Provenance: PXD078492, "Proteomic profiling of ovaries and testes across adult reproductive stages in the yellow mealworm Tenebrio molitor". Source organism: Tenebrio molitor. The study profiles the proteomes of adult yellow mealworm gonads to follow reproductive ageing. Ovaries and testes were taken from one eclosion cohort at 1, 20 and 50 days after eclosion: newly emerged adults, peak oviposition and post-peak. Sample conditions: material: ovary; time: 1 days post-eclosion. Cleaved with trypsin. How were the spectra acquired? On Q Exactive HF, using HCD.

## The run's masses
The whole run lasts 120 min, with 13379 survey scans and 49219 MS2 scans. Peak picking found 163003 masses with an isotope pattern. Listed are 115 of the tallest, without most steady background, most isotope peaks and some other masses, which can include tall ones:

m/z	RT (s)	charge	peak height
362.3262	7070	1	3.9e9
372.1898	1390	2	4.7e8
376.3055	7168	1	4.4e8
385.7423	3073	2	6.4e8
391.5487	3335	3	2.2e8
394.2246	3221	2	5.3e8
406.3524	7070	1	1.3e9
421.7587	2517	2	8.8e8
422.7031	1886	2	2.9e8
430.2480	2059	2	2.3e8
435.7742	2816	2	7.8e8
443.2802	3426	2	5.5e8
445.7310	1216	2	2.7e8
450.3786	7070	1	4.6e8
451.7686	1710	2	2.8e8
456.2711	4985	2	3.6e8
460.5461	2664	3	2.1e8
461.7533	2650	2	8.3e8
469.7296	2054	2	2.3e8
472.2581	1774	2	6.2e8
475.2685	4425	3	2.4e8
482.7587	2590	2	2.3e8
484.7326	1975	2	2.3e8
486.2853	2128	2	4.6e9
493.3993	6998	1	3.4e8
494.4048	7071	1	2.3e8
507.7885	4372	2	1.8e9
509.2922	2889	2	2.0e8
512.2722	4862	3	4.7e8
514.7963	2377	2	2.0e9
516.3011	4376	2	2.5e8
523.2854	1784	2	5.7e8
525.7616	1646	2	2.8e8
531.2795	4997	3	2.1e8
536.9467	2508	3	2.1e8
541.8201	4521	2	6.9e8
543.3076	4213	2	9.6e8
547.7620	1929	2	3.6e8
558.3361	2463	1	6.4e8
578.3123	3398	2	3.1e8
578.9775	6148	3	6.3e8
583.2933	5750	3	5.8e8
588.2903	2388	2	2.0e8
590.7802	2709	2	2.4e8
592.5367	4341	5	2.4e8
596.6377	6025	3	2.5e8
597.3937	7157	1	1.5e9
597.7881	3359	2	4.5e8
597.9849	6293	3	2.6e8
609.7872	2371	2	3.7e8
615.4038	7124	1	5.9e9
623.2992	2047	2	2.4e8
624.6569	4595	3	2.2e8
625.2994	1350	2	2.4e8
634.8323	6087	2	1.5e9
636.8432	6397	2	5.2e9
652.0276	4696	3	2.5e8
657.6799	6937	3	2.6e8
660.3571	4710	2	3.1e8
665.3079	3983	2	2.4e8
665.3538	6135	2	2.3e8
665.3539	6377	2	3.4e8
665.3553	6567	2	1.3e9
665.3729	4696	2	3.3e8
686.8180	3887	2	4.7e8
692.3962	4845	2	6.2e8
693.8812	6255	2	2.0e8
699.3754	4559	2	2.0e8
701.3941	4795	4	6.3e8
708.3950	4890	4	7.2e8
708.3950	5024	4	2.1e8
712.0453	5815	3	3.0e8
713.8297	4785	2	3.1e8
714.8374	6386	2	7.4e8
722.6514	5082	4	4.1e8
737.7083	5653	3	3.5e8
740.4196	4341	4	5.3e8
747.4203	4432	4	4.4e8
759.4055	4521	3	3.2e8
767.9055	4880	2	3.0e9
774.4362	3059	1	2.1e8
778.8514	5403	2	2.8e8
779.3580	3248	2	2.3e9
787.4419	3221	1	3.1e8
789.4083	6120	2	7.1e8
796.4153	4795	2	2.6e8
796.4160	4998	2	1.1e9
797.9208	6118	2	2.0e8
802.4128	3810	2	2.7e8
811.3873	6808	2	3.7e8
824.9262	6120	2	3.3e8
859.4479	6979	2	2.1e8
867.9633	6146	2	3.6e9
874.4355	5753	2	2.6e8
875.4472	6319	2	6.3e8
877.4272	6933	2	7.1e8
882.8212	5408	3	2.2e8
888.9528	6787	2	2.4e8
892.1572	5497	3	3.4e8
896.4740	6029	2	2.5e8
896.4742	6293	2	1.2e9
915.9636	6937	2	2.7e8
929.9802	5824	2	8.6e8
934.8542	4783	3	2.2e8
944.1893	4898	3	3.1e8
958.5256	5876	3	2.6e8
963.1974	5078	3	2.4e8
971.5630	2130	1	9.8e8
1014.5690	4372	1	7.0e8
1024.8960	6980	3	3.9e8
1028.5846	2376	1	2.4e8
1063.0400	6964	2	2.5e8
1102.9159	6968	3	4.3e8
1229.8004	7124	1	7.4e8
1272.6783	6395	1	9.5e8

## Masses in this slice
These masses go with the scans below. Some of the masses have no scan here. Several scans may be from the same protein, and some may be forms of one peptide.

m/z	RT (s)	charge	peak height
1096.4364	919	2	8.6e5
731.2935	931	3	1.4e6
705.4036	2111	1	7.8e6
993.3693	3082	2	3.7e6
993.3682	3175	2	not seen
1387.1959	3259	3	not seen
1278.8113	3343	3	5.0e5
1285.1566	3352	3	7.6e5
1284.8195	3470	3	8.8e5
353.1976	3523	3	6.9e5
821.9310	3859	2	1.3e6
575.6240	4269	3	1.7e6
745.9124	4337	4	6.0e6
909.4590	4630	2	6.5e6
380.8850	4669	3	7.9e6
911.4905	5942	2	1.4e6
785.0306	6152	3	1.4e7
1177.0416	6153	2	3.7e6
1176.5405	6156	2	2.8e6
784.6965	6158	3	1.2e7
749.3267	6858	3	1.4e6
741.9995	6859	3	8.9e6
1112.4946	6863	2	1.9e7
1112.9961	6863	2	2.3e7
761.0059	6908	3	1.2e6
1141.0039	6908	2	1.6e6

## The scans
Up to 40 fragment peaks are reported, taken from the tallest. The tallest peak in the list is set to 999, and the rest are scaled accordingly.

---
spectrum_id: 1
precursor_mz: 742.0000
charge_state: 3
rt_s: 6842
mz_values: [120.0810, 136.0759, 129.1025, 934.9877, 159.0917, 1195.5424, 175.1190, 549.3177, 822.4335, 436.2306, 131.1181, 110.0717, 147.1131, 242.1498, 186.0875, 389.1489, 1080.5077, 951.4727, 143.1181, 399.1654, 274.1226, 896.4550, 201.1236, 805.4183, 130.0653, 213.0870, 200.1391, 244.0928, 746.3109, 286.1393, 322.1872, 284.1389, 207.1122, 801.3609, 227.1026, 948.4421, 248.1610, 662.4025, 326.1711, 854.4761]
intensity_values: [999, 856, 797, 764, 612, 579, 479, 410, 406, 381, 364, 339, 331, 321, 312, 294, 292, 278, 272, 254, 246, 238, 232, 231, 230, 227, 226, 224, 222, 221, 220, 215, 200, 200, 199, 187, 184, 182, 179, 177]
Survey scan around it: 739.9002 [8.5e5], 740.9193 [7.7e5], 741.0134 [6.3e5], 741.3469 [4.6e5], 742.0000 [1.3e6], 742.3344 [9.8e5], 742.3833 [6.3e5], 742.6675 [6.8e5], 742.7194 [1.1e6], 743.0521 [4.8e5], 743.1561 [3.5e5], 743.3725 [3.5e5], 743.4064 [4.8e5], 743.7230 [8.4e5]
Peptide call: LC[+57.0215]DVSGNPWDEEC[+57.0215]LLNFR (0.99)
Protein: Uncharacterized protein (GEV33_013483, A0A8J6H768)
Peaks accounted for:
ion	m/z
y1	175.1190
y2	322.1872
y3	436.2306
y4	549.3177
y5	662.4025
y6	822.4335
y7	951.4727
y8	1080.5077
y9	1195.5424
b2	274.1226
b3	389.1489
b7	746.3109
int PW	284.1389
int PWD	399.1654
F immonium	120.0810
W immonium	159.0917

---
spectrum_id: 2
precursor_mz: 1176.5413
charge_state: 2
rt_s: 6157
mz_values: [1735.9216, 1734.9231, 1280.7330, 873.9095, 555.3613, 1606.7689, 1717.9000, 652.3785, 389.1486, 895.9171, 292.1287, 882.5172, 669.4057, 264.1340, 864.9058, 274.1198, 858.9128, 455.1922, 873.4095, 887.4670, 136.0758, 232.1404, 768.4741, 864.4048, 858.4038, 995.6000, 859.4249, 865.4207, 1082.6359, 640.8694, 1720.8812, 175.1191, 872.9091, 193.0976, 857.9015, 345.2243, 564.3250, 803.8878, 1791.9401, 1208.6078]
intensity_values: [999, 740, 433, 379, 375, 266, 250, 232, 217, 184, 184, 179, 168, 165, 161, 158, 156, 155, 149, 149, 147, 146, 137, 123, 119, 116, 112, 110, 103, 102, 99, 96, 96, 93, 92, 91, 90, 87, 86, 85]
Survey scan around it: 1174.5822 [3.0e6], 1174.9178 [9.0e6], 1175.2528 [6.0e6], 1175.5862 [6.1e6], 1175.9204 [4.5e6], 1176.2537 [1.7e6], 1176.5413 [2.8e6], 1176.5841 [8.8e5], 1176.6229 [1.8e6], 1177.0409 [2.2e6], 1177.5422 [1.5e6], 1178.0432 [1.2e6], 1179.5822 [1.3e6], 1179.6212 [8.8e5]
Against scan 1, this peptide measures about 128.09 Da heavier. Shared peaks include that scan's b2 and b3. Shifted by that mass: that scan's y3 to 564.3250 (y4 here), y8 to 1208.6078 (y9 here).
Peptide call: LC[+57.0215]DVSGNPWDEEC[+57.0215]LLNFRK (0.90)
Protein: Uncharacterized protein (GEV33_013483, A0A8J6H768)
Peaks accounted for:
ion	m/z
y4	564.3250
y9	1208.6078
y12	1606.7689
y12++	803.8878
b2	274.1198
b3	389.1486

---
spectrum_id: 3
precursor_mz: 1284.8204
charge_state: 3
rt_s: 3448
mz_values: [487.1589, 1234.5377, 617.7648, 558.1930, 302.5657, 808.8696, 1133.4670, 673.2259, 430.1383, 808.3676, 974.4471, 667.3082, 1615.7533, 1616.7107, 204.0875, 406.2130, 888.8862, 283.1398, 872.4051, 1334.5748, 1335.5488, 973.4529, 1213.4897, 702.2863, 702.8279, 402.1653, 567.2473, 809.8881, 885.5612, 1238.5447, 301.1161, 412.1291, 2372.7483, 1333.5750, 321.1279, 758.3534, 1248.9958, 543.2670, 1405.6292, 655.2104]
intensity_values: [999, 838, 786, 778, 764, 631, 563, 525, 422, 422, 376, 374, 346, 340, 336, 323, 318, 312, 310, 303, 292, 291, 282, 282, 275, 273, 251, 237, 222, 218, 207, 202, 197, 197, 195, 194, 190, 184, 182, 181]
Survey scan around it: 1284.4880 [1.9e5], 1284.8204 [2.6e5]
Peptide call: QC[+57.0215]TGGADC[+57.0215]TSC[+57.0215]TGAC[+57.0215]TGC[+57.0215]GNC[+57.0215]PN[+0.9840]AVTC[+57.0215]TNSQHC[+57.0215]VK (0.55); alternatively QC[+57.0215]TGGADC[+57.0215]TSC[+57.0215]TGAC[+57.0215]TGC[+57.0215]GN[+0.9840]C[+57.0215]PNAVTC[+57.0215]TNSQHC[+57.0215]VK (0.05); alternatively QC[+57.0215]TGGADC[+57.0215]TSC[+57.0215]TGAC[+57.0215]TGC[+57.0215]GNC[+57.0215]PNAVTC[+57.0215]TNSQHC[+57.0215]VK at M+1 (0.05)
Protein: Thermal hysteresis protein YL-1 (O16119), if the peptide is right
Peaks accounted for, taking the likeliest candidate:
ion	m/z
y3	406.2130
y4	543.2670
y6	758.3534
y7	872.4051
y8	973.4529
y9	1133.4670
y9++	567.2473
y10	1234.5377
y10++	617.7648
y11	1333.5750
y11++	667.3082
y12++	702.8279
y14	1616.7107
y14++	808.8696
y15++	888.8862
y21++	1213.4897
y22++	1248.9958
b4-NH3	430.1383
b5-NH3	487.1589
b6-NH3	558.1930
b7-NH3	673.2259
int GGAD	301.1161
y11 M+1	1334.5748

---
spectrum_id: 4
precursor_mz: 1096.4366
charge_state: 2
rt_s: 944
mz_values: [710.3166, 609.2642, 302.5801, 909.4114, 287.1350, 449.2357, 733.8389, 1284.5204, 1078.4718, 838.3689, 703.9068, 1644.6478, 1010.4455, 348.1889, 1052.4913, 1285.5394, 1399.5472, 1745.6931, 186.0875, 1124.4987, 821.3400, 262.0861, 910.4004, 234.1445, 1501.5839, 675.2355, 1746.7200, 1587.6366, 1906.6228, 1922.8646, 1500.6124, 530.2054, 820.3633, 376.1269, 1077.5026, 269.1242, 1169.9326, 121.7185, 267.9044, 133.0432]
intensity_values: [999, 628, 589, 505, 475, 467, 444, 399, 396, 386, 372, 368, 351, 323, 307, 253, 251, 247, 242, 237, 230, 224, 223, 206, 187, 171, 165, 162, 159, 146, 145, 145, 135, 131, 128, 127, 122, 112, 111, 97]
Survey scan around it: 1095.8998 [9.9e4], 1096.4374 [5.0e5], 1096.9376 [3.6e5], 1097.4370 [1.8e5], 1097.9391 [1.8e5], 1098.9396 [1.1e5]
Peptide call: ANTC[+57.0215]TGSTDC[+57.0215]NTAQTC[+57.0215]TNSK (0.99)
Protein: Thermal hysteresis protein YL-1 (O16119)
Peaks accounted for:
ion	m/z
y2	234.1445
y3	348.1889
y4	449.2357
y5	609.2642
y6	710.3166
y7	838.3689
y8	909.4114
y9	1010.4455
y10	1124.4987
y11	1284.5204
y12	1399.5472
y13	1500.6124
y14	1587.6366
y15	1644.6478
y16	1745.6931
b2	186.0875
b3	287.1350
y7-H2O	820.3633
y7-NH3	821.3400
b3-H2O	269.1242
b5-H2O	530.2054
b7-NH3	675.2355
int TC[+57.0215]	262.0861
int NTC[+57.0215]	376.1269
C(cam) immonium	133.0432

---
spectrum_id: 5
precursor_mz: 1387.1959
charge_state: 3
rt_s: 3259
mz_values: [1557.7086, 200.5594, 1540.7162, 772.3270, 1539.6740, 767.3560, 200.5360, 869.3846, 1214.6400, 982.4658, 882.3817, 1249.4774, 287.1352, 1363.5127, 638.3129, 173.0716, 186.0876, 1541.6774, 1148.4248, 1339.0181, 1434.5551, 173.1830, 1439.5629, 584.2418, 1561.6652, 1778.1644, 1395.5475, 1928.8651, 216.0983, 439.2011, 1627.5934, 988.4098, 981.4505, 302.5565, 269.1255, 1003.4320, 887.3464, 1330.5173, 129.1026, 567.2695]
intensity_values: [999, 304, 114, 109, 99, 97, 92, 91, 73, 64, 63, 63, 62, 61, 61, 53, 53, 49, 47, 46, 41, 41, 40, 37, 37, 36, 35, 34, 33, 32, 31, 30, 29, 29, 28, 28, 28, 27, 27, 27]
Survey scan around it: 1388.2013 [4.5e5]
Peptide call: ANTC[+57.0215]TGSTDC[+57.0215]N[+0.9840]TAQTC[+57.0215]TNSKDC[+57.0215]FEANTC[+57.0215]TDSTNC[+57.0215]YK (0.45); alternatively ANTC[+57.0215]TGSTDC[+57.0215]NTAQTC[+57.0215]TNSKDC[+57.0215]FEANTC[+57.0215]TDSTNC[+57.0215]YK at M+1 (0.25); alternatively ANTC[+57.0215]TGSTDC[+57.0215]NTAQ[+0.9840]TC[+57.0215]TNSKDC[+57.0215]FEANTC[+57.0215]TDSTNC[+57.0215]YK (0.15); alternatively ANTC[+57.0215]TGSTDC[+57.0215]NTAQTC[+57.0215]TN[+0.9840]SKDC[+57.0215]FEANTC[+57.0215]TDSTNC[+57.0215]YK (0.10)
Protein: Thermal hysteresis protein YL-1 (O16119)
Peaks accounted for, taking the likeliest candidate:
ion	m/z
y4	584.2418
y6	772.3270
y7	887.3464
y8	988.4098
y9	1148.4248
y10	1249.4774
y11	1363.5127
y12	1434.5551
y22++	1339.0181
y30++	1778.1644
b2	186.0876
b3	287.1352
y1-H2O	129.1026
y22-NH3++	1330.5173
b3-H2O	269.1255

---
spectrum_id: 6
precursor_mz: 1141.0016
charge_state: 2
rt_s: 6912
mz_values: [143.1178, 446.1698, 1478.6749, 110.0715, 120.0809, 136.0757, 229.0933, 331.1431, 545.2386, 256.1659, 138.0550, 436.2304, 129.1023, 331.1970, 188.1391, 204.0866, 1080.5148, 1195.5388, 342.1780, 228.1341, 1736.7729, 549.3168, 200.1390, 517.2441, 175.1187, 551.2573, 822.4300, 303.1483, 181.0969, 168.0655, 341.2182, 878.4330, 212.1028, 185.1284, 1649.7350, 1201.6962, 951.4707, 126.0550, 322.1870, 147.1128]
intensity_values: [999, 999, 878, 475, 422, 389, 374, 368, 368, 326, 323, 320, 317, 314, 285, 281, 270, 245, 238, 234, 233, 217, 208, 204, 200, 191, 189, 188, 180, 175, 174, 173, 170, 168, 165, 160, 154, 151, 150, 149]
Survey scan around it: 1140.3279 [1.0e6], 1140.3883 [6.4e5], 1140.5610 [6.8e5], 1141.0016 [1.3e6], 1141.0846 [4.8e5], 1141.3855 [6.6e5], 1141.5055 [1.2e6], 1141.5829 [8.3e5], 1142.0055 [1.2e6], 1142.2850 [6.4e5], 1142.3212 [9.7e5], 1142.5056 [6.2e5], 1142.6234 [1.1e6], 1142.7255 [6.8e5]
Against scan 1, the neutral mass is about 57.01 Da heavier. Shared peaks include that scan's y1, y2, y3, y4, y6, y7, y8 and y9. Shifted by that mass: that scan's b3 to 446.1698.
Peptide call: [+57.0215]-LC[+57.0215]DVSGNPWDEEC[+57.0215]LLNFR (0.90)
Protein: Uncharacterized protein (GEV33_013483, A0A8J6H768)
Peaks accounted for:
ion	m/z
y1	175.1187
y2	322.1870
y3	436.2304
y4	549.3168
y6	822.4300
y7	951.4707
y8	1080.5148
y9	1195.5388
y11	1478.6749
y13	1649.7350
y14	1736.7729
b2	331.1431
b3	446.1698
b4	545.2386
a1	143.1178
a2	303.1483
a4	517.2441
int LN-CO	200.1390
int NP	212.1028
int LN	228.1341
int LLN	341.2182
F immonium	120.0809

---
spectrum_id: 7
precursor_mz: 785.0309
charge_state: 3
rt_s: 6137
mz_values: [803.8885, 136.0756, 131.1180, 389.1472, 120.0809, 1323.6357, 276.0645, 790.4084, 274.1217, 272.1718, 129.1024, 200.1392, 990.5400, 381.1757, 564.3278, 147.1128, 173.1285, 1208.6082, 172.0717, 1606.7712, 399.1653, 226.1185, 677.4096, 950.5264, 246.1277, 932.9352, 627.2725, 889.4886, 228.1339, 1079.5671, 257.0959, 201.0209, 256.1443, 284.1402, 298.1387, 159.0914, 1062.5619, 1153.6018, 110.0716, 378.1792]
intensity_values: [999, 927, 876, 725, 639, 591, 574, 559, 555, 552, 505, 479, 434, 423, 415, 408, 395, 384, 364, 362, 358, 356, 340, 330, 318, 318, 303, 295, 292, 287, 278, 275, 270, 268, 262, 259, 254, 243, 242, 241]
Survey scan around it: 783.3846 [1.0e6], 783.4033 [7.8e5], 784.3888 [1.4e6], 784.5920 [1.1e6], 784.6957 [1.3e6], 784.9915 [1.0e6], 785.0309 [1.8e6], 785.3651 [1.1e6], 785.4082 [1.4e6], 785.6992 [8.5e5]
Peptide call: LC[+57.0215]DVSGNPWDEEC[+57.0215]LLNFRK at M+1 (0.99)
Protein: Uncharacterized protein (GEV33_013483, A0A8J6H768)
Peaks accounted for:
ion	m/z
y1	147.1128
y4	564.3278
y5	677.4096
y7	950.5264
y8	1079.5671
y9	1208.6082
y10	1323.6357
y12	1606.7712
y12++	803.8885
y15++	932.9352
b2	274.1217
b3	389.1472
y1-H2O	129.1024
a2	246.1277
int GN	172.0717
int LN-CO	200.1392
int LN	228.1339
int PW-CO	256.1443
int C[+57.0215]D	276.0645
int PW	284.1402
int PWD	399.1653
F immonium	120.0809
W immonium	159.0914

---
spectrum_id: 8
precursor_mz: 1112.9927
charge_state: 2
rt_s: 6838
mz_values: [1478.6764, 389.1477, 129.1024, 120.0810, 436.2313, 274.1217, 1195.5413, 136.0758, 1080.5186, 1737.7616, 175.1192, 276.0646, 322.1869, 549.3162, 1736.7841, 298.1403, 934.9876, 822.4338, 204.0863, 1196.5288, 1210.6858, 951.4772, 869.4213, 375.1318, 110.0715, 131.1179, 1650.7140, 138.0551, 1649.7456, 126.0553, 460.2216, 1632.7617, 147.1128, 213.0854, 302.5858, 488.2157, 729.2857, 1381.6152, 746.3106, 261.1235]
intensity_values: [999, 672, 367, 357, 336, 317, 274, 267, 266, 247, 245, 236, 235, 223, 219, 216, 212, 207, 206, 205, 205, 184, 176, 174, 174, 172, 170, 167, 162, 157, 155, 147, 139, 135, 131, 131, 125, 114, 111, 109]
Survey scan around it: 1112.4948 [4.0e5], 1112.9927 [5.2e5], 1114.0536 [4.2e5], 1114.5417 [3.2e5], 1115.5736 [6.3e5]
Peptide call: LC[+57.0215]DVSGNPWDEEC[+57.0215]LLNFR at M+1 (0.99)
Protein: Uncharacterized protein (GEV33_013483, A0A8J6H768)
Peaks accounted for:
ion	m/z
y1	175.1192
y2	322.1869
y3	436.2313
y4	549.3162
y6	822.4338
y7	951.4772
y8	1080.5186
y9	1195.5413
y10	1381.6152
y11	1478.6764
y13	1649.7456
y14	1736.7841
b2	274.1217
b3	389.1477
b4	488.2157
b7	746.3106
b7-NH3	729.2857
a4	460.2216
int C[+57.0215]D	276.0646
int C[+57.0215]DV	375.1318
F immonium	120.0810

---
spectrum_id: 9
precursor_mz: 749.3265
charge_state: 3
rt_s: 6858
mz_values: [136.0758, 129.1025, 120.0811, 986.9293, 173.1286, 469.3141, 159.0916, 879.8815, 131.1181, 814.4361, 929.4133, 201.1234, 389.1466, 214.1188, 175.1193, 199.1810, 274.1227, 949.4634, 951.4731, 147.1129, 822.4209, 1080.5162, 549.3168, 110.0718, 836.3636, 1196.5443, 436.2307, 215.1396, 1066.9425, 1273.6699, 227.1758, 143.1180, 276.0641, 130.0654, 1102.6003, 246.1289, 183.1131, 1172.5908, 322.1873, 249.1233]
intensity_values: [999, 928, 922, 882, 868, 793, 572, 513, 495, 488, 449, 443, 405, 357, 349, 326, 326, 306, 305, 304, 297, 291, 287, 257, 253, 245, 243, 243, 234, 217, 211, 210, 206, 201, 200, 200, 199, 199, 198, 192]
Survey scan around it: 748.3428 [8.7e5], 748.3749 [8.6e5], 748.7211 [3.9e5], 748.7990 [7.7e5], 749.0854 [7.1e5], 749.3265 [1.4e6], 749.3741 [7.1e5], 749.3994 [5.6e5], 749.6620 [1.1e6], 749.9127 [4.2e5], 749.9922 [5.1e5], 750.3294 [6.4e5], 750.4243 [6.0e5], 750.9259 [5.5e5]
Against scan 1, this peptide measures about 21.98 Da heavier. Shared peaks include scan 1's b2, b3, y1, y2, y3, y4, y7 and y8.
Peptide call: LC[+57.0215]DVSGNPWDEEC[+57.0215]LLNFR plus a sodium ion in place of a proton (+21.982 Da), site not determined (0.90)
Protein: Uncharacterized protein (GEV33_013483, A0A8J6H768)
Peaks accounted for:
ion	m/z
y1	175.1193
y2	322.1873
y3	436.2307
y4	549.3168
y7	951.4731
y8	1080.5162
y13++	836.3636
y14++	879.8815
y15++	929.4133
y16++	986.9293
y17++	1066.9425
b2	274.1227
b3	389.1466
a2	246.1289
int LL-CO	199.1810
int LL	227.1758
int C[+57.0215]D	276.0641
F immonium	120.0811
W immonium	159.0916

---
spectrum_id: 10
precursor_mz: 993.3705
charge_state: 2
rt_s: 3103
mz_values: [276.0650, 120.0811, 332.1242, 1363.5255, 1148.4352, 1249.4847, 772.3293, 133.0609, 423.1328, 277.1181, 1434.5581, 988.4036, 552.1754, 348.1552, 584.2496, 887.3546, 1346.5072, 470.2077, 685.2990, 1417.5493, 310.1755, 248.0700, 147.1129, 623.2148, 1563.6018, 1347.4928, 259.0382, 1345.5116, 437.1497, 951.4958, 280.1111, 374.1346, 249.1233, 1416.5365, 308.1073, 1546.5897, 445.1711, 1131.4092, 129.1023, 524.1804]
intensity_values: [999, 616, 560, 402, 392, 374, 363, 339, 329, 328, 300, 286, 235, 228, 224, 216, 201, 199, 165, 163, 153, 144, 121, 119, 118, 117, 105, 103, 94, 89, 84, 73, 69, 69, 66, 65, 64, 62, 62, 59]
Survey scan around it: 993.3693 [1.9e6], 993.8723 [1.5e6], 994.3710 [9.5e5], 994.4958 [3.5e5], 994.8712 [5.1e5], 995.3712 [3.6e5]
Peptide call: DC[+57.0215]FEANTC[+57.0215]TDSTNC[+57.0215]YK (0.99)
Protein: Thermal hysteresis protein YL-1 (O16119)
Peaks accounted for:
ion	m/z
y1	147.1129
y2	310.1755
y3	470.2077
y4	584.2496
y5	685.2990
y6	772.3293
y7	887.3546
y8	988.4036
y9	1148.4352
y10	1249.4847
y11	1363.5255
y12	1434.5581
y13	1563.6018
b2	276.0650
b3	423.1328
b4	552.1754
b5	623.2148
y1-H2O	129.1023
y9-NH3	1131.4092
y11-H2O	1345.5116
y11-NH3	1346.5072
y13-NH3	1546.5897
a2	248.0700
a4	524.1804
int FE-CO	249.1233
int FE	277.1181
int C[+57.0215]F-CO	280.1111
int C[+57.0215]F	308.1073
int FEA	348.1552
int C[+57.0215]FE	437.1497
F immonium	120.0811

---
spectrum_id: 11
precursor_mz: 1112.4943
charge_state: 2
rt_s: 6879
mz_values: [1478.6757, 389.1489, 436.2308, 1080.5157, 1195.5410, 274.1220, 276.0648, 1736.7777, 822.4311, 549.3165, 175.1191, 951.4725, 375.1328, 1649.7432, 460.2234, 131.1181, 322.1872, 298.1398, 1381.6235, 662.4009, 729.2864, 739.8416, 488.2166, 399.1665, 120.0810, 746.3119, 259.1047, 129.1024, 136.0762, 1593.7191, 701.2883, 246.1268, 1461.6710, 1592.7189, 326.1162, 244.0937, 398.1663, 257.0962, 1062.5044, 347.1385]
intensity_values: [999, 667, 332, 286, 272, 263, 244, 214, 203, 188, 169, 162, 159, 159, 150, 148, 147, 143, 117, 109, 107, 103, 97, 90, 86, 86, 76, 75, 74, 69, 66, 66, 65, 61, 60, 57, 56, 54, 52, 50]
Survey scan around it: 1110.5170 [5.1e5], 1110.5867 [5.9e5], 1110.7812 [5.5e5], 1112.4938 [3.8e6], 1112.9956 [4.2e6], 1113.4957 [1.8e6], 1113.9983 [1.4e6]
Same neutral mass as scan 1, in a different charge state. The peaks in common include scan 1's y2, y3, y4, y5, y6, y7, y8 and y9.
Peptide call: LC[+57.0215]DVSGNPWDEEC[+57.0215]LLNFR (0.99)
Protein: Uncharacterized protein (GEV33_013483, A0A8J6H768)
Peaks accounted for:
ion	m/z
y1	175.1191
y2	322.1872
y3	436.2308
y4	549.3165
y5	662.4009
y6	822.4311
y7	951.4725
y8	1080.5157
y9	1195.5410
y10	1381.6235
y11	1478.6757
y11++	739.8416
y12	1592.7189
y13	1649.7432
y14	1736.7777
b2	274.1220
b3	389.1489
b4	488.2166
b7	746.3119
y8-H2O	1062.5044
b7-NH3	729.2864
a2	246.1268
a4	460.2234
int SGN	259.1047
int C[+57.0215]D	276.0648
int C[+57.0215]DV	375.1328
int PWD	399.1665
F immonium	120.0810
y12 M+1	1593.7191

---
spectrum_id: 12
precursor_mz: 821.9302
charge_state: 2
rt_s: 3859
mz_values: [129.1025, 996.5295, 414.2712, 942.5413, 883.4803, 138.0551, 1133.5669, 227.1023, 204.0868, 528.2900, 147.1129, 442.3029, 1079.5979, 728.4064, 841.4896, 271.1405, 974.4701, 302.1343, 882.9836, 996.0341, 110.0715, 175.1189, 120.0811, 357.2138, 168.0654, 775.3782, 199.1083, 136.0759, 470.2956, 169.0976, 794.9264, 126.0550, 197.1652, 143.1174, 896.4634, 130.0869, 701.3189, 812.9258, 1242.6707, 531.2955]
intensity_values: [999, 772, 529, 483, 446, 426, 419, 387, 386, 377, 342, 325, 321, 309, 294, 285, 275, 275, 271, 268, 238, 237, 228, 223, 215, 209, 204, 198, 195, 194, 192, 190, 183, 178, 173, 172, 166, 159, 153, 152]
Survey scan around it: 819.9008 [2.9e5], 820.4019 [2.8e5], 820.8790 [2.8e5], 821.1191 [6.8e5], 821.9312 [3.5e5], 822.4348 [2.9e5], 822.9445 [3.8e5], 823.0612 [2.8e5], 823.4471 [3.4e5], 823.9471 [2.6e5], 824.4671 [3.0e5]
Peptide call: VSDVYHTISIPQQR (0.99)
Protein: Uncharacterized protein (GEV33_000076, A0A8J6I019)
Peaks accounted for:
ion	m/z
y1	175.1189
y4	528.2900
y6	728.4064
y7	841.4896
y8	942.5413
y9	1079.5979
y10	1242.6707
b3	302.1343
b6	701.3189
y9-H2O++	531.2955
b2-H2O	169.0976
p-H2O++	812.9258
H immonium	110.0715
Y immonium	136.0759

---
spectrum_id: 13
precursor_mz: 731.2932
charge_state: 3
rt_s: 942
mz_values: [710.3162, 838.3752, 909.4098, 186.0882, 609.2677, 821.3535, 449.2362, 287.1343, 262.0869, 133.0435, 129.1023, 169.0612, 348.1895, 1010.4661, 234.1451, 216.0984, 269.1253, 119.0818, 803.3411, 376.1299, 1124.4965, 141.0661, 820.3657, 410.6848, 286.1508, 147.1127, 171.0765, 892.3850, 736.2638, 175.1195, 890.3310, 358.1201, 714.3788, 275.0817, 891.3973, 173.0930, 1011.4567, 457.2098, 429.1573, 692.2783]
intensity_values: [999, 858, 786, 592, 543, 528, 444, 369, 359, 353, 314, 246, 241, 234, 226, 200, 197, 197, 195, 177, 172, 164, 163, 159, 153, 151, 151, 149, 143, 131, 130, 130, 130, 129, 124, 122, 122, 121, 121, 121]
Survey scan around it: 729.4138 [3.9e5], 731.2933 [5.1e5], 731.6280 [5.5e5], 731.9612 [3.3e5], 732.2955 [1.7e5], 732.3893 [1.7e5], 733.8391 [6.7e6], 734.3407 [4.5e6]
The same neutral mass as scan 4, in a different charge state and at about the same time. Recurring here: scan 4's y3, y4, y5, y6, y7, y8, y9 and y10.
Peptide call: ANTC[+57.0215]TGSTDC[+57.0215]NTAQTC[+57.0215]TNSK (0.99)
Protein: Thermal hysteresis protein YL-1 (O16119)
Peaks accounted for:
ion	m/z
y1	147.1127
y2	234.1451
y3	348.1895
y4	449.2362
y5	609.2677
y6	710.3162
y7	838.3752
y8	909.4098
y9	1010.4661
y10	1124.4965
b2	186.0882
b3	287.1343
b7	692.2783
y1-H2O	129.1023
y7-H2O	820.3657
y7-NH3	821.3535
y7-H2O++	410.6848
y8-H2O	891.3973
y8-NH3	892.3850
b2-NH3	169.0612
b3-H2O	269.1253
b4-H2O	429.1573
b9-H2O	890.3310
int TA	173.0930
int NT	216.0984
int TC[+57.0215]	262.0869
int C[+57.0215]N	275.0817
int NTC[+57.0215]-H2O	358.1201
int NTC[+57.0215]	376.1299
C(cam) immonium	133.0435

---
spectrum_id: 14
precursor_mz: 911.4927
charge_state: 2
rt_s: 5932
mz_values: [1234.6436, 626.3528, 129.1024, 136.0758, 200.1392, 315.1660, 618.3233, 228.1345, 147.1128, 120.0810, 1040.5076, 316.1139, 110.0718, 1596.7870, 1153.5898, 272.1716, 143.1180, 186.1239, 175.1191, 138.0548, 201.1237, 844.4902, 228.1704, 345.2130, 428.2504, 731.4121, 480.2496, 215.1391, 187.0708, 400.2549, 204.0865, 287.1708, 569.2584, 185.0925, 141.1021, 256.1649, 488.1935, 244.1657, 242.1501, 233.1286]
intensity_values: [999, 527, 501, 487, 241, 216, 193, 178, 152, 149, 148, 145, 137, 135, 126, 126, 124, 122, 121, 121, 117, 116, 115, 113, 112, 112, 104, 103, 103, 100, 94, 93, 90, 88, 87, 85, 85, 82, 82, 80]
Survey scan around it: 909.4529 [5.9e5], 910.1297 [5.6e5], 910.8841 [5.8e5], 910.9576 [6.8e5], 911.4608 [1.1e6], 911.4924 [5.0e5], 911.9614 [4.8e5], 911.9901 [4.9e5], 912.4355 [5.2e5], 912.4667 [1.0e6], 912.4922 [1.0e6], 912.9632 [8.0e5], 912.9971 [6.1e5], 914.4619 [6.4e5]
Peptide call: ISGGILQLANNDPGPLDK (0.90)
Protein: Uncharacterized protein (GEV33_000076, A0A8J6I019)
Peaks accounted for:
ion	m/z
y1	147.1128
y6	626.3528
y10	1040.5076
y11	1153.5898
b2	201.1237
b4	315.1660
b5	428.2504
y1-H2O	129.1024
a4	287.1708
a5	400.2549
int GGI	228.1345
int PGPLD	480.2496

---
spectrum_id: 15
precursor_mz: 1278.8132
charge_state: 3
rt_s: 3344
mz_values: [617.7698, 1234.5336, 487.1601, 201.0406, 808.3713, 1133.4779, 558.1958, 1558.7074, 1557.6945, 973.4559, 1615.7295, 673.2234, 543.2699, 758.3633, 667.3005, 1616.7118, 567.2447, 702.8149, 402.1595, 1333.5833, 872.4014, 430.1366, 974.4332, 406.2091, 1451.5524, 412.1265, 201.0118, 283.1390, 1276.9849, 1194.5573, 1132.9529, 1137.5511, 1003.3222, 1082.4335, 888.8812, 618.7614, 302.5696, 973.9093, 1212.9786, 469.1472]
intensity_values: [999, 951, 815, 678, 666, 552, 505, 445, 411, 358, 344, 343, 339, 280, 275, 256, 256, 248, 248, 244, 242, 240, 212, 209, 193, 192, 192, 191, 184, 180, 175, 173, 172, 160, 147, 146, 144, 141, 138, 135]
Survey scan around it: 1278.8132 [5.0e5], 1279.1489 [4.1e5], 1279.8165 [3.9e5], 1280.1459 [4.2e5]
Peptide call: [-17.0265]-QC[+57.0215]TGGADC[+57.0215]TSC[+57.0215]TGAC[+57.0215]TGC[+57.0215]GNC[+57.0215]PNAVTC[+57.0215]TNSQHC[+57.0215]VK (0.99)
Protein: Thermal hysteresis protein YL-1 (O16119)
Peaks accounted for:
ion	m/z
y3	406.2091
y4	543.2699
y6	758.3633
y7	872.4014
y8	973.4559
y9	1133.4779
y9++	567.2447
y10	1234.5336
y10++	617.7698
y11	1333.5833
y11++	667.3005
y12++	702.8149
y14	1615.7295
y14++	808.3713
y17++	973.9093
y19++	1082.4335
y20++	1132.9529
y21++	1212.9786
b4	430.1366
b5	487.1601
b6	558.1958
b7	673.2234
b4-H2O	412.1265
b5-H2O	469.1472
b10-H2O	1003.3222
int PNA	283.1390

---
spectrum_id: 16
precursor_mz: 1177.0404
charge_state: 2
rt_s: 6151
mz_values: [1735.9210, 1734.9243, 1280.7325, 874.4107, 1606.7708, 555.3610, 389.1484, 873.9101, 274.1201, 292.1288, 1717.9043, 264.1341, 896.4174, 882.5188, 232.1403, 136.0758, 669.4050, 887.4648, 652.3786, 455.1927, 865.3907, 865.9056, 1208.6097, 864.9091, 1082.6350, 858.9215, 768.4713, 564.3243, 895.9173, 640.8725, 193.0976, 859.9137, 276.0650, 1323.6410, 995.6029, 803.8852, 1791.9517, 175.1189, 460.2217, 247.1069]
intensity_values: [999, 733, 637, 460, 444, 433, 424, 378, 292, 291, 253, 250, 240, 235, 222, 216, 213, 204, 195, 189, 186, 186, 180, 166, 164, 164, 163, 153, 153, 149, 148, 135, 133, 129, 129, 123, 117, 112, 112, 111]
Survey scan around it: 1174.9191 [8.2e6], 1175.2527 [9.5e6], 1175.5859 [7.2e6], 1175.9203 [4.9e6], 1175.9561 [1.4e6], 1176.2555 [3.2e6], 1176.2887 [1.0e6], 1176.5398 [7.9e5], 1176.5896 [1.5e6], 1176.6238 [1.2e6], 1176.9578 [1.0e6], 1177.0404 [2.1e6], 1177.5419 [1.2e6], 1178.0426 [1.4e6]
Peptide call: LC[+57.0215]DVSGNPWDEEC[+57.0215]LLNFRK at M+1 (0.85)
Protein: Uncharacterized protein (GEV33_013483, A0A8J6H768)
Peaks accounted for:
ion	m/z
y4	564.3243
y9	1208.6097
y10	1323.6410
y12	1606.7708
y12++	803.8852
b2	274.1201
b3	389.1484

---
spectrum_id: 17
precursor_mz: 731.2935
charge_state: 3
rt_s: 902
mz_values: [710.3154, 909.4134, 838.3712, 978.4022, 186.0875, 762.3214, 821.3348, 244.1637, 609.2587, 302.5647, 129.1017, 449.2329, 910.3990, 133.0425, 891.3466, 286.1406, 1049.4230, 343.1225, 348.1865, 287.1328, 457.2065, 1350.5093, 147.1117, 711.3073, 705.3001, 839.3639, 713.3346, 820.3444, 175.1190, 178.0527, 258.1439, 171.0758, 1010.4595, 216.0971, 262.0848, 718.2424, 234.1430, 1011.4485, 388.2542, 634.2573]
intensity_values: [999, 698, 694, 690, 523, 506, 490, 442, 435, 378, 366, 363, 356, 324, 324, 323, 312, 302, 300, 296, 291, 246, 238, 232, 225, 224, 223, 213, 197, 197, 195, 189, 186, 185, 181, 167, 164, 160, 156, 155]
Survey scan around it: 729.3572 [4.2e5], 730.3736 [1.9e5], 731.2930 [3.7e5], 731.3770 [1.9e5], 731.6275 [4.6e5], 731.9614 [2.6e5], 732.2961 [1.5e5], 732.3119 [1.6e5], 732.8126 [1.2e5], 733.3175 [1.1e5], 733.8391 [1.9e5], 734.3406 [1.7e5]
Same neutral mass as scan 4, at another charge. Shared peaks include scan 4's y2, y3, y4, y5, y6, y7, y8 and y9.
Peptide call: ANTC[+57.0215]TGSTDC[+57.0215]NTAQTC[+57.0215]TNSK (0.99)
Protein: Thermal hysteresis protein YL-1 (O16119)
Peaks accounted for:
ion	m/z
y1	147.1117
y2	234.1430
y3	348.1865
y4	449.2329
y5	609.2587
y6	710.3154
y7	838.3712
y8	909.4134
y9	1010.4595
b2	186.0875
b3	287.1328
y1-H2O	129.1017
y7-NH3	821.3348
y11-NH3++	634.2573
int NT	216.0971
int TC[+57.0215]	262.0848
C(cam) immonium	133.0425

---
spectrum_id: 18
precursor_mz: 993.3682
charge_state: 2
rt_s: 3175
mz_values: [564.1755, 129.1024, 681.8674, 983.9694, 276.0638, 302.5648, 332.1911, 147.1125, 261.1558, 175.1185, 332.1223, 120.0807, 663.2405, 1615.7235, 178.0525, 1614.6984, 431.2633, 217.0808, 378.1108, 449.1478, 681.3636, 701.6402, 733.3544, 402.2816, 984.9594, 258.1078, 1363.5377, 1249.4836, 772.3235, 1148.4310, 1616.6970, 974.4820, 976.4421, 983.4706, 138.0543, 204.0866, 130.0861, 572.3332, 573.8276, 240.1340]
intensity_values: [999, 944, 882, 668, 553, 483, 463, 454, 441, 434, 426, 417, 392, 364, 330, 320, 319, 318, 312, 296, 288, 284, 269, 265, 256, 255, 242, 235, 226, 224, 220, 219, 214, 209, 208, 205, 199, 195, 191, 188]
The same precursor as scan 10. Shared peaks include that scan's b2, y1, y6, y9, y10 and y11.
Peptide call: DC[+57.0215]FEANTC[+57.0215]TDSTNC[+57.0215]YK (0.90)
Protein: Thermal hysteresis protein YL-1 (O16119)
Peaks accounted for:
ion	m/z
y1	147.1125
y6	772.3235
y9	1148.4310
y10	1249.4836
y11	1363.5377
b2	276.0638
y1-H2O	129.1024
y1-NH3	130.0861
F immonium	120.0807

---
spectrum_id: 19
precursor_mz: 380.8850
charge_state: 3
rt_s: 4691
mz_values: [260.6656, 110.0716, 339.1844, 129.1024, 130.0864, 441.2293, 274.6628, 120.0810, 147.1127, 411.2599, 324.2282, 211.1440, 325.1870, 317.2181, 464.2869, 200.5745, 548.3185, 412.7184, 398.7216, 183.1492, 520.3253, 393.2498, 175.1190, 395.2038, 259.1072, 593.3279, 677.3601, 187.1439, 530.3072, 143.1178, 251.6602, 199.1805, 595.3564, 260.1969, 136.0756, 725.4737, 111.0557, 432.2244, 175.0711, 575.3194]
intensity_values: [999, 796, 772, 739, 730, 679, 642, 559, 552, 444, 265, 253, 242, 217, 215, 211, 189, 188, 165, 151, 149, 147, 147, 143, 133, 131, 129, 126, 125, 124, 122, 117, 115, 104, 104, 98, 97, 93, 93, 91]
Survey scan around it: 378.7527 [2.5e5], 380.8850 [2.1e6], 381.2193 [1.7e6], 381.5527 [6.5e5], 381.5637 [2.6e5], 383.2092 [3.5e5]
Peptide call: NNSLPANIGIK (0.35); alternatively YERFATLIK (0.05)
Protein: Msx2-interacting protein (GEV33_013572, A0A8J6H8A4), if the peptide is right
Peaks accounted for, taking the likeliest candidate:
ion	m/z
y1	147.1127
y2	260.1969
y3	317.2181
y1-H2O	129.1024
y1-NH3	130.0864

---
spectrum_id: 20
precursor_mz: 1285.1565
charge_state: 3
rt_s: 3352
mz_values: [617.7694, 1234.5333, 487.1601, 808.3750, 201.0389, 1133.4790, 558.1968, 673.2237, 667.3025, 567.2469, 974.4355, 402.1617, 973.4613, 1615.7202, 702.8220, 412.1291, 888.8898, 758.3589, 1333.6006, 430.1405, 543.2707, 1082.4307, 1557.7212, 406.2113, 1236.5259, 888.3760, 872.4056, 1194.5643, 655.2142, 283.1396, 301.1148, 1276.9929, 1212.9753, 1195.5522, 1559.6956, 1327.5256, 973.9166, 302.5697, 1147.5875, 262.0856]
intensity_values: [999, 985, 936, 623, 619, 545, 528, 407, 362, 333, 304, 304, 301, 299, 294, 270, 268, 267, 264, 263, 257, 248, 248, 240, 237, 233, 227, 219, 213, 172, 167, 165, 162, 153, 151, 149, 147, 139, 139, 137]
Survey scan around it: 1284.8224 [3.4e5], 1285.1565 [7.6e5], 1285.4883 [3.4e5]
Peptide call: QC[+57.0215]TGGADC[+57.0215]TSC[+57.0215]TGAC[+57.0215]TGC[+57.0215]GNC[+57.0215]PNAVTC[+57.0215]TNSQHC[+57.0215]VK at M+2 (0.85)
Protein: Thermal hysteresis protein YL-1 (O16119)
Peaks accounted for:
ion	m/z
y3	406.2113
y4	543.2707
y6	758.3589
y7	872.4056
y8	973.4613
y9	1133.4790
y9++	567.2469
y10	1234.5333
y10++	617.7694
y11	1333.6006
y11++	667.3025
y12++	702.8220
y14	1615.7202
y14++	808.3750
y15++	888.3760
y17++	973.9166
y19++	1082.4307
y21++	1212.9753
y23++	1276.9929
y24++	1327.5256
b4-NH3	430.1405
b5-NH3	487.1601
b6-NH3	558.1968
b7-NH3	673.2237
int C[+57.0215]T	262.0856
int PNA	283.1396
int GGAD	301.1148

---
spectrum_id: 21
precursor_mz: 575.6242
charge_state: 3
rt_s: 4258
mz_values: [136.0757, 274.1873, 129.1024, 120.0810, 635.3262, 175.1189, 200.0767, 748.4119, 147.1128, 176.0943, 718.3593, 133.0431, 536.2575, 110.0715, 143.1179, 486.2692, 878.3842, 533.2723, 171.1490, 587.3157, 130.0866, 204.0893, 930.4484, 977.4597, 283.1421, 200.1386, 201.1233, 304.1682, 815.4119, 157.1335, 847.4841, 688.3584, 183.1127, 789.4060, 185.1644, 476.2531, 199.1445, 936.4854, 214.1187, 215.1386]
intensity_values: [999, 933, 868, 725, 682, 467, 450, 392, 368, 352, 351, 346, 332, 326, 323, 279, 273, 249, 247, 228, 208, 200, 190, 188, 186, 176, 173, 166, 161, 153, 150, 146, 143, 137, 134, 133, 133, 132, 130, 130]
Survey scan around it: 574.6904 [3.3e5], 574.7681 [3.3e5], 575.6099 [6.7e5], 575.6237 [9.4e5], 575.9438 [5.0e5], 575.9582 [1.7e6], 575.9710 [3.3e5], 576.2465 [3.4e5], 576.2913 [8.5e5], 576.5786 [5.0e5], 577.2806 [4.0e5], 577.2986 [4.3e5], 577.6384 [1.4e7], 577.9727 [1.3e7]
Peptide call: [+57.0215]-LNHNVIVC[+57.0215]MTPDVR (0.45); alternatively LNH[+57.0215]NVIVC[+57.0215]MTPDVR (0.25)
Protein: Uncharacterized protein (GEV33_013483, A0A8J6H768), if the peptide is right
Peaks accounted for, taking the likeliest candidate:
ion	m/z
y1	175.1189
y2	274.1873
y4	486.2692
y5	587.3157
y6	718.3593
y7	878.3842
y8	977.4597
b4	536.2575
b5	635.3262
b6	748.4119
b7	847.4841
a1	143.1179
H immonium	110.0715
C(cam) immonium	133.0431

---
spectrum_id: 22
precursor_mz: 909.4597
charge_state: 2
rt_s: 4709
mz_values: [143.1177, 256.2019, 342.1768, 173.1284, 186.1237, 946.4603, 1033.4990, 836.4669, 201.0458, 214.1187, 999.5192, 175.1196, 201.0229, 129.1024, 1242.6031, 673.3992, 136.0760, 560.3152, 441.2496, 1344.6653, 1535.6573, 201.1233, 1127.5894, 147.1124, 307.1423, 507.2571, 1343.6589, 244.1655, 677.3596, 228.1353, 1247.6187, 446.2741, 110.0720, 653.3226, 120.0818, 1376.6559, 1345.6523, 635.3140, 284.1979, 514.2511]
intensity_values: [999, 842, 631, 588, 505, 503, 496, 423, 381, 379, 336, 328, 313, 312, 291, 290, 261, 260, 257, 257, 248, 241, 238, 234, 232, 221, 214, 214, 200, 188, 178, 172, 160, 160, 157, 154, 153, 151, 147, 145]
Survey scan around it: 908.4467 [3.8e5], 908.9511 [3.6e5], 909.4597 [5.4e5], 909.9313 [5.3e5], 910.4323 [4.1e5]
Peptide call: SIGNTTDQYYLNATVR at M+2 (0.85)
Protein: Uncharacterized protein (GEV33_000076, A0A8J6I019)
Peaks accounted for:
ion	m/z
y1	175.1196
y4	446.2741
y5	560.3152
y6	673.3992
y7	836.4669
y8	999.5192
y9	1127.5894
y10	1242.6031
y11	1343.6589
b2	201.1233
a2	173.1284
Y immonium	136.0760
y11 M+1	1344.6653

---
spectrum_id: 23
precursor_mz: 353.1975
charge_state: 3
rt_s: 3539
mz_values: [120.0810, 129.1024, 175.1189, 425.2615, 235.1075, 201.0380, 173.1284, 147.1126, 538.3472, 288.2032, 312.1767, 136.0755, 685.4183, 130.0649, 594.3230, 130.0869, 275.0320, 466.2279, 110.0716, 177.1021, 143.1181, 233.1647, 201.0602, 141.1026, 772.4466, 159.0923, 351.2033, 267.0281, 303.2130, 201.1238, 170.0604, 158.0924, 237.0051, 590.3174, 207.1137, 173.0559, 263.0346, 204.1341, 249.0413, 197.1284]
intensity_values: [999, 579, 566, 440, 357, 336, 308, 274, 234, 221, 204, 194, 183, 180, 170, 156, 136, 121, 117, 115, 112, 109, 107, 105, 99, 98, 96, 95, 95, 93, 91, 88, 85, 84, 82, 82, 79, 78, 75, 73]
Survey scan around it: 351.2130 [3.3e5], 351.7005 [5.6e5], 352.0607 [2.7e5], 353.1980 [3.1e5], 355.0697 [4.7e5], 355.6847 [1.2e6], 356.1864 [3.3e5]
Peptide call: KDEVKPWR (0.50)
Protein: Titin-like (GEV33_008430, A0A8J6HHT3), if the peptide is right
Peaks accounted for:
ion	m/z
y1	175.1189
y5	685.4183
y1-NH3	158.0924
W immonium	159.0923

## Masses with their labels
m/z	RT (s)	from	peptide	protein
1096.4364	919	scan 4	ANTC[+57.0215]TGSTDC[+57.0215]NTAQTC[+57.0215]TNSK	Thermal hysteresis protein YL-1 (O16119)
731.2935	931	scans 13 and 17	ANTC[+57.0215]TGSTDC[+57.0215]NTAQTC[+57.0215]TNSK	Thermal hysteresis protein YL-1 (O16119)
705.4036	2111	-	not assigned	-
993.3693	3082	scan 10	DC[+57.0215]FEANTC[+57.0215]TDSTNC[+57.0215]YK	Thermal hysteresis protein YL-1 (O16119)
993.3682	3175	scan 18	DC[+57.0215]FEANTC[+57.0215]TDSTNC[+57.0215]YK	Thermal hysteresis protein YL-1 (O16119)
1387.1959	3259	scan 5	ANTC[+57.0215]TGSTDC[+57.0215]N[+0.9840]TAQTC[+57.0215]TNSKDC[+57.0215]FEANTC[+57.0215]TDSTNC[+57.0215]YK (uncertain)	Thermal hysteresis protein YL-1 (O16119)
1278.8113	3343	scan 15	[-17.0265]-QC[+57.0215]TGGADC[+57.0215]TSC[+57.0215]TGAC[+57.0215]TGC[+57.0215]GNC[+57.0215]PNAVTC[+57.0215]TNSQHC[+57.0215]VK	Thermal hysteresis protein YL-1 (O16119)
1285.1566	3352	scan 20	QC[+57.0215]TGGADC[+57.0215]TSC[+57.0215]TGAC[+57.0215]TGC[+57.0215]GNC[+57.0215]PNAVTC[+57.0215]TNSQHC[+57.0215]VK at M+2	Thermal hysteresis protein YL-1 (O16119)
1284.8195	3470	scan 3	QC[+57.0215]TGGADC[+57.0215]TSC[+57.0215]TGAC[+57.0215]TGC[+57.0215]GNC[+57.0215]PN[+0.9840]AVTC[+57.0215]TNSQHC[+57.0215]VK (uncertain)	Thermal hysteresis protein YL-1 (O16119), if the peptide is right
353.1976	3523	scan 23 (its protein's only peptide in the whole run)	KDEVKPWR (only a guess)	Titin-like (A0A8J6HHT3), if the peptide is right (rests on one peptide)
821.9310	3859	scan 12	VSDVYHTISIPQQR	Uncharacterized protein (A0A8J6I019)
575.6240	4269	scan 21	[+57.0215]-LNHNVIVC[+57.0215]MTPDVR (only a guess)	Uncharacterized protein (A0A8J6H768), if the peptide is right
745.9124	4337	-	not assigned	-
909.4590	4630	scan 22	SIGNTTDQYYLNATVR at M+2	Uncharacterized protein (A0A8J6I019)
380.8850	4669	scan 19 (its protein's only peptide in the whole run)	NNSLPANIGIK (only a guess)	Msx2-interacting protein (A0A8J6H8A4), if the peptide is right (rests on one peptide)
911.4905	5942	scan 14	ISGGILQLANNDPGPLDK	Uncharacterized protein (A0A8J6I019)
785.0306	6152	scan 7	LC[+57.0215]DVSGNPWDEEC[+57.0215]LLNFRK at M+1	Uncharacterized protein (A0A8J6H768)
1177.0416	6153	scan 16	LC[+57.0215]DVSGNPWDEEC[+57.0215]LLNFRK at M+1	Uncharacterized protein (A0A8J6H768)
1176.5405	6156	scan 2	LC[+57.0215]DVSGNPWDEEC[+57.0215]LLNFRK	Uncharacterized protein (A0A8J6H768)
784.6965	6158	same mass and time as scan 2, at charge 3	LC[+57.0215]DVSGNPWDEEC[+57.0215]LLNFRK	Uncharacterized protein (A0A8J6H768)
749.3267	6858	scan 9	LC[+57.0215]DVSGNPWDEEC[+57.0215]LLNFR + a sodium ion in place of a proton (+21.982 Da) (site open)	Uncharacterized protein (A0A8J6H768)
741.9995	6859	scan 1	LC[+57.0215]DVSGNPWDEEC[+57.0215]LLNFR	Uncharacterized protein (A0A8J6H768)
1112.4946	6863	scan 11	LC[+57.0215]DVSGNPWDEEC[+57.0215]LLNFR	Uncharacterized protein (A0A8J6H768)
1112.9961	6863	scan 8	LC[+57.0215]DVSGNPWDEEC[+57.0215]LLNFR at M+1	Uncharacterized protein (A0A8J6H768)
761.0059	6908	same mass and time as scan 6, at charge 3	[+57.0215]-LC[+57.0215]DVSGNPWDEEC[+57.0215]LLNFR	Uncharacterized protein (A0A8J6H768)
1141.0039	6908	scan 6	[+57.0215]-LC[+57.0215]DVSGNPWDEEC[+57.0215]LLNFR	Uncharacterized protein (A0A8J6H768)

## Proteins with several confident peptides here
- Scans 1, 2, 6, 7, 8, 9, 11 and 16: 2 peptides of Uncharacterized protein (GEV33_013483, A0A8J6H768). These scans cover residues 440-458 of its 581 residues. Scan 21 may belong here too.
- Scans 4, 5, 10, 13, 15, 17, 18 and 20: 4 peptides of Thermal hysteresis protein YL-1 (O16119). These scans cover residues 29-99 of its 112 residues. Scan 3 may belong here too.
- Scans 12, 14 and 22: 3 peptides of Uncharacterized protein (GEV33_000076, A0A8J6I019). These scans cover residues 135-150, 194-211 and 639-652 of its 2532 residues.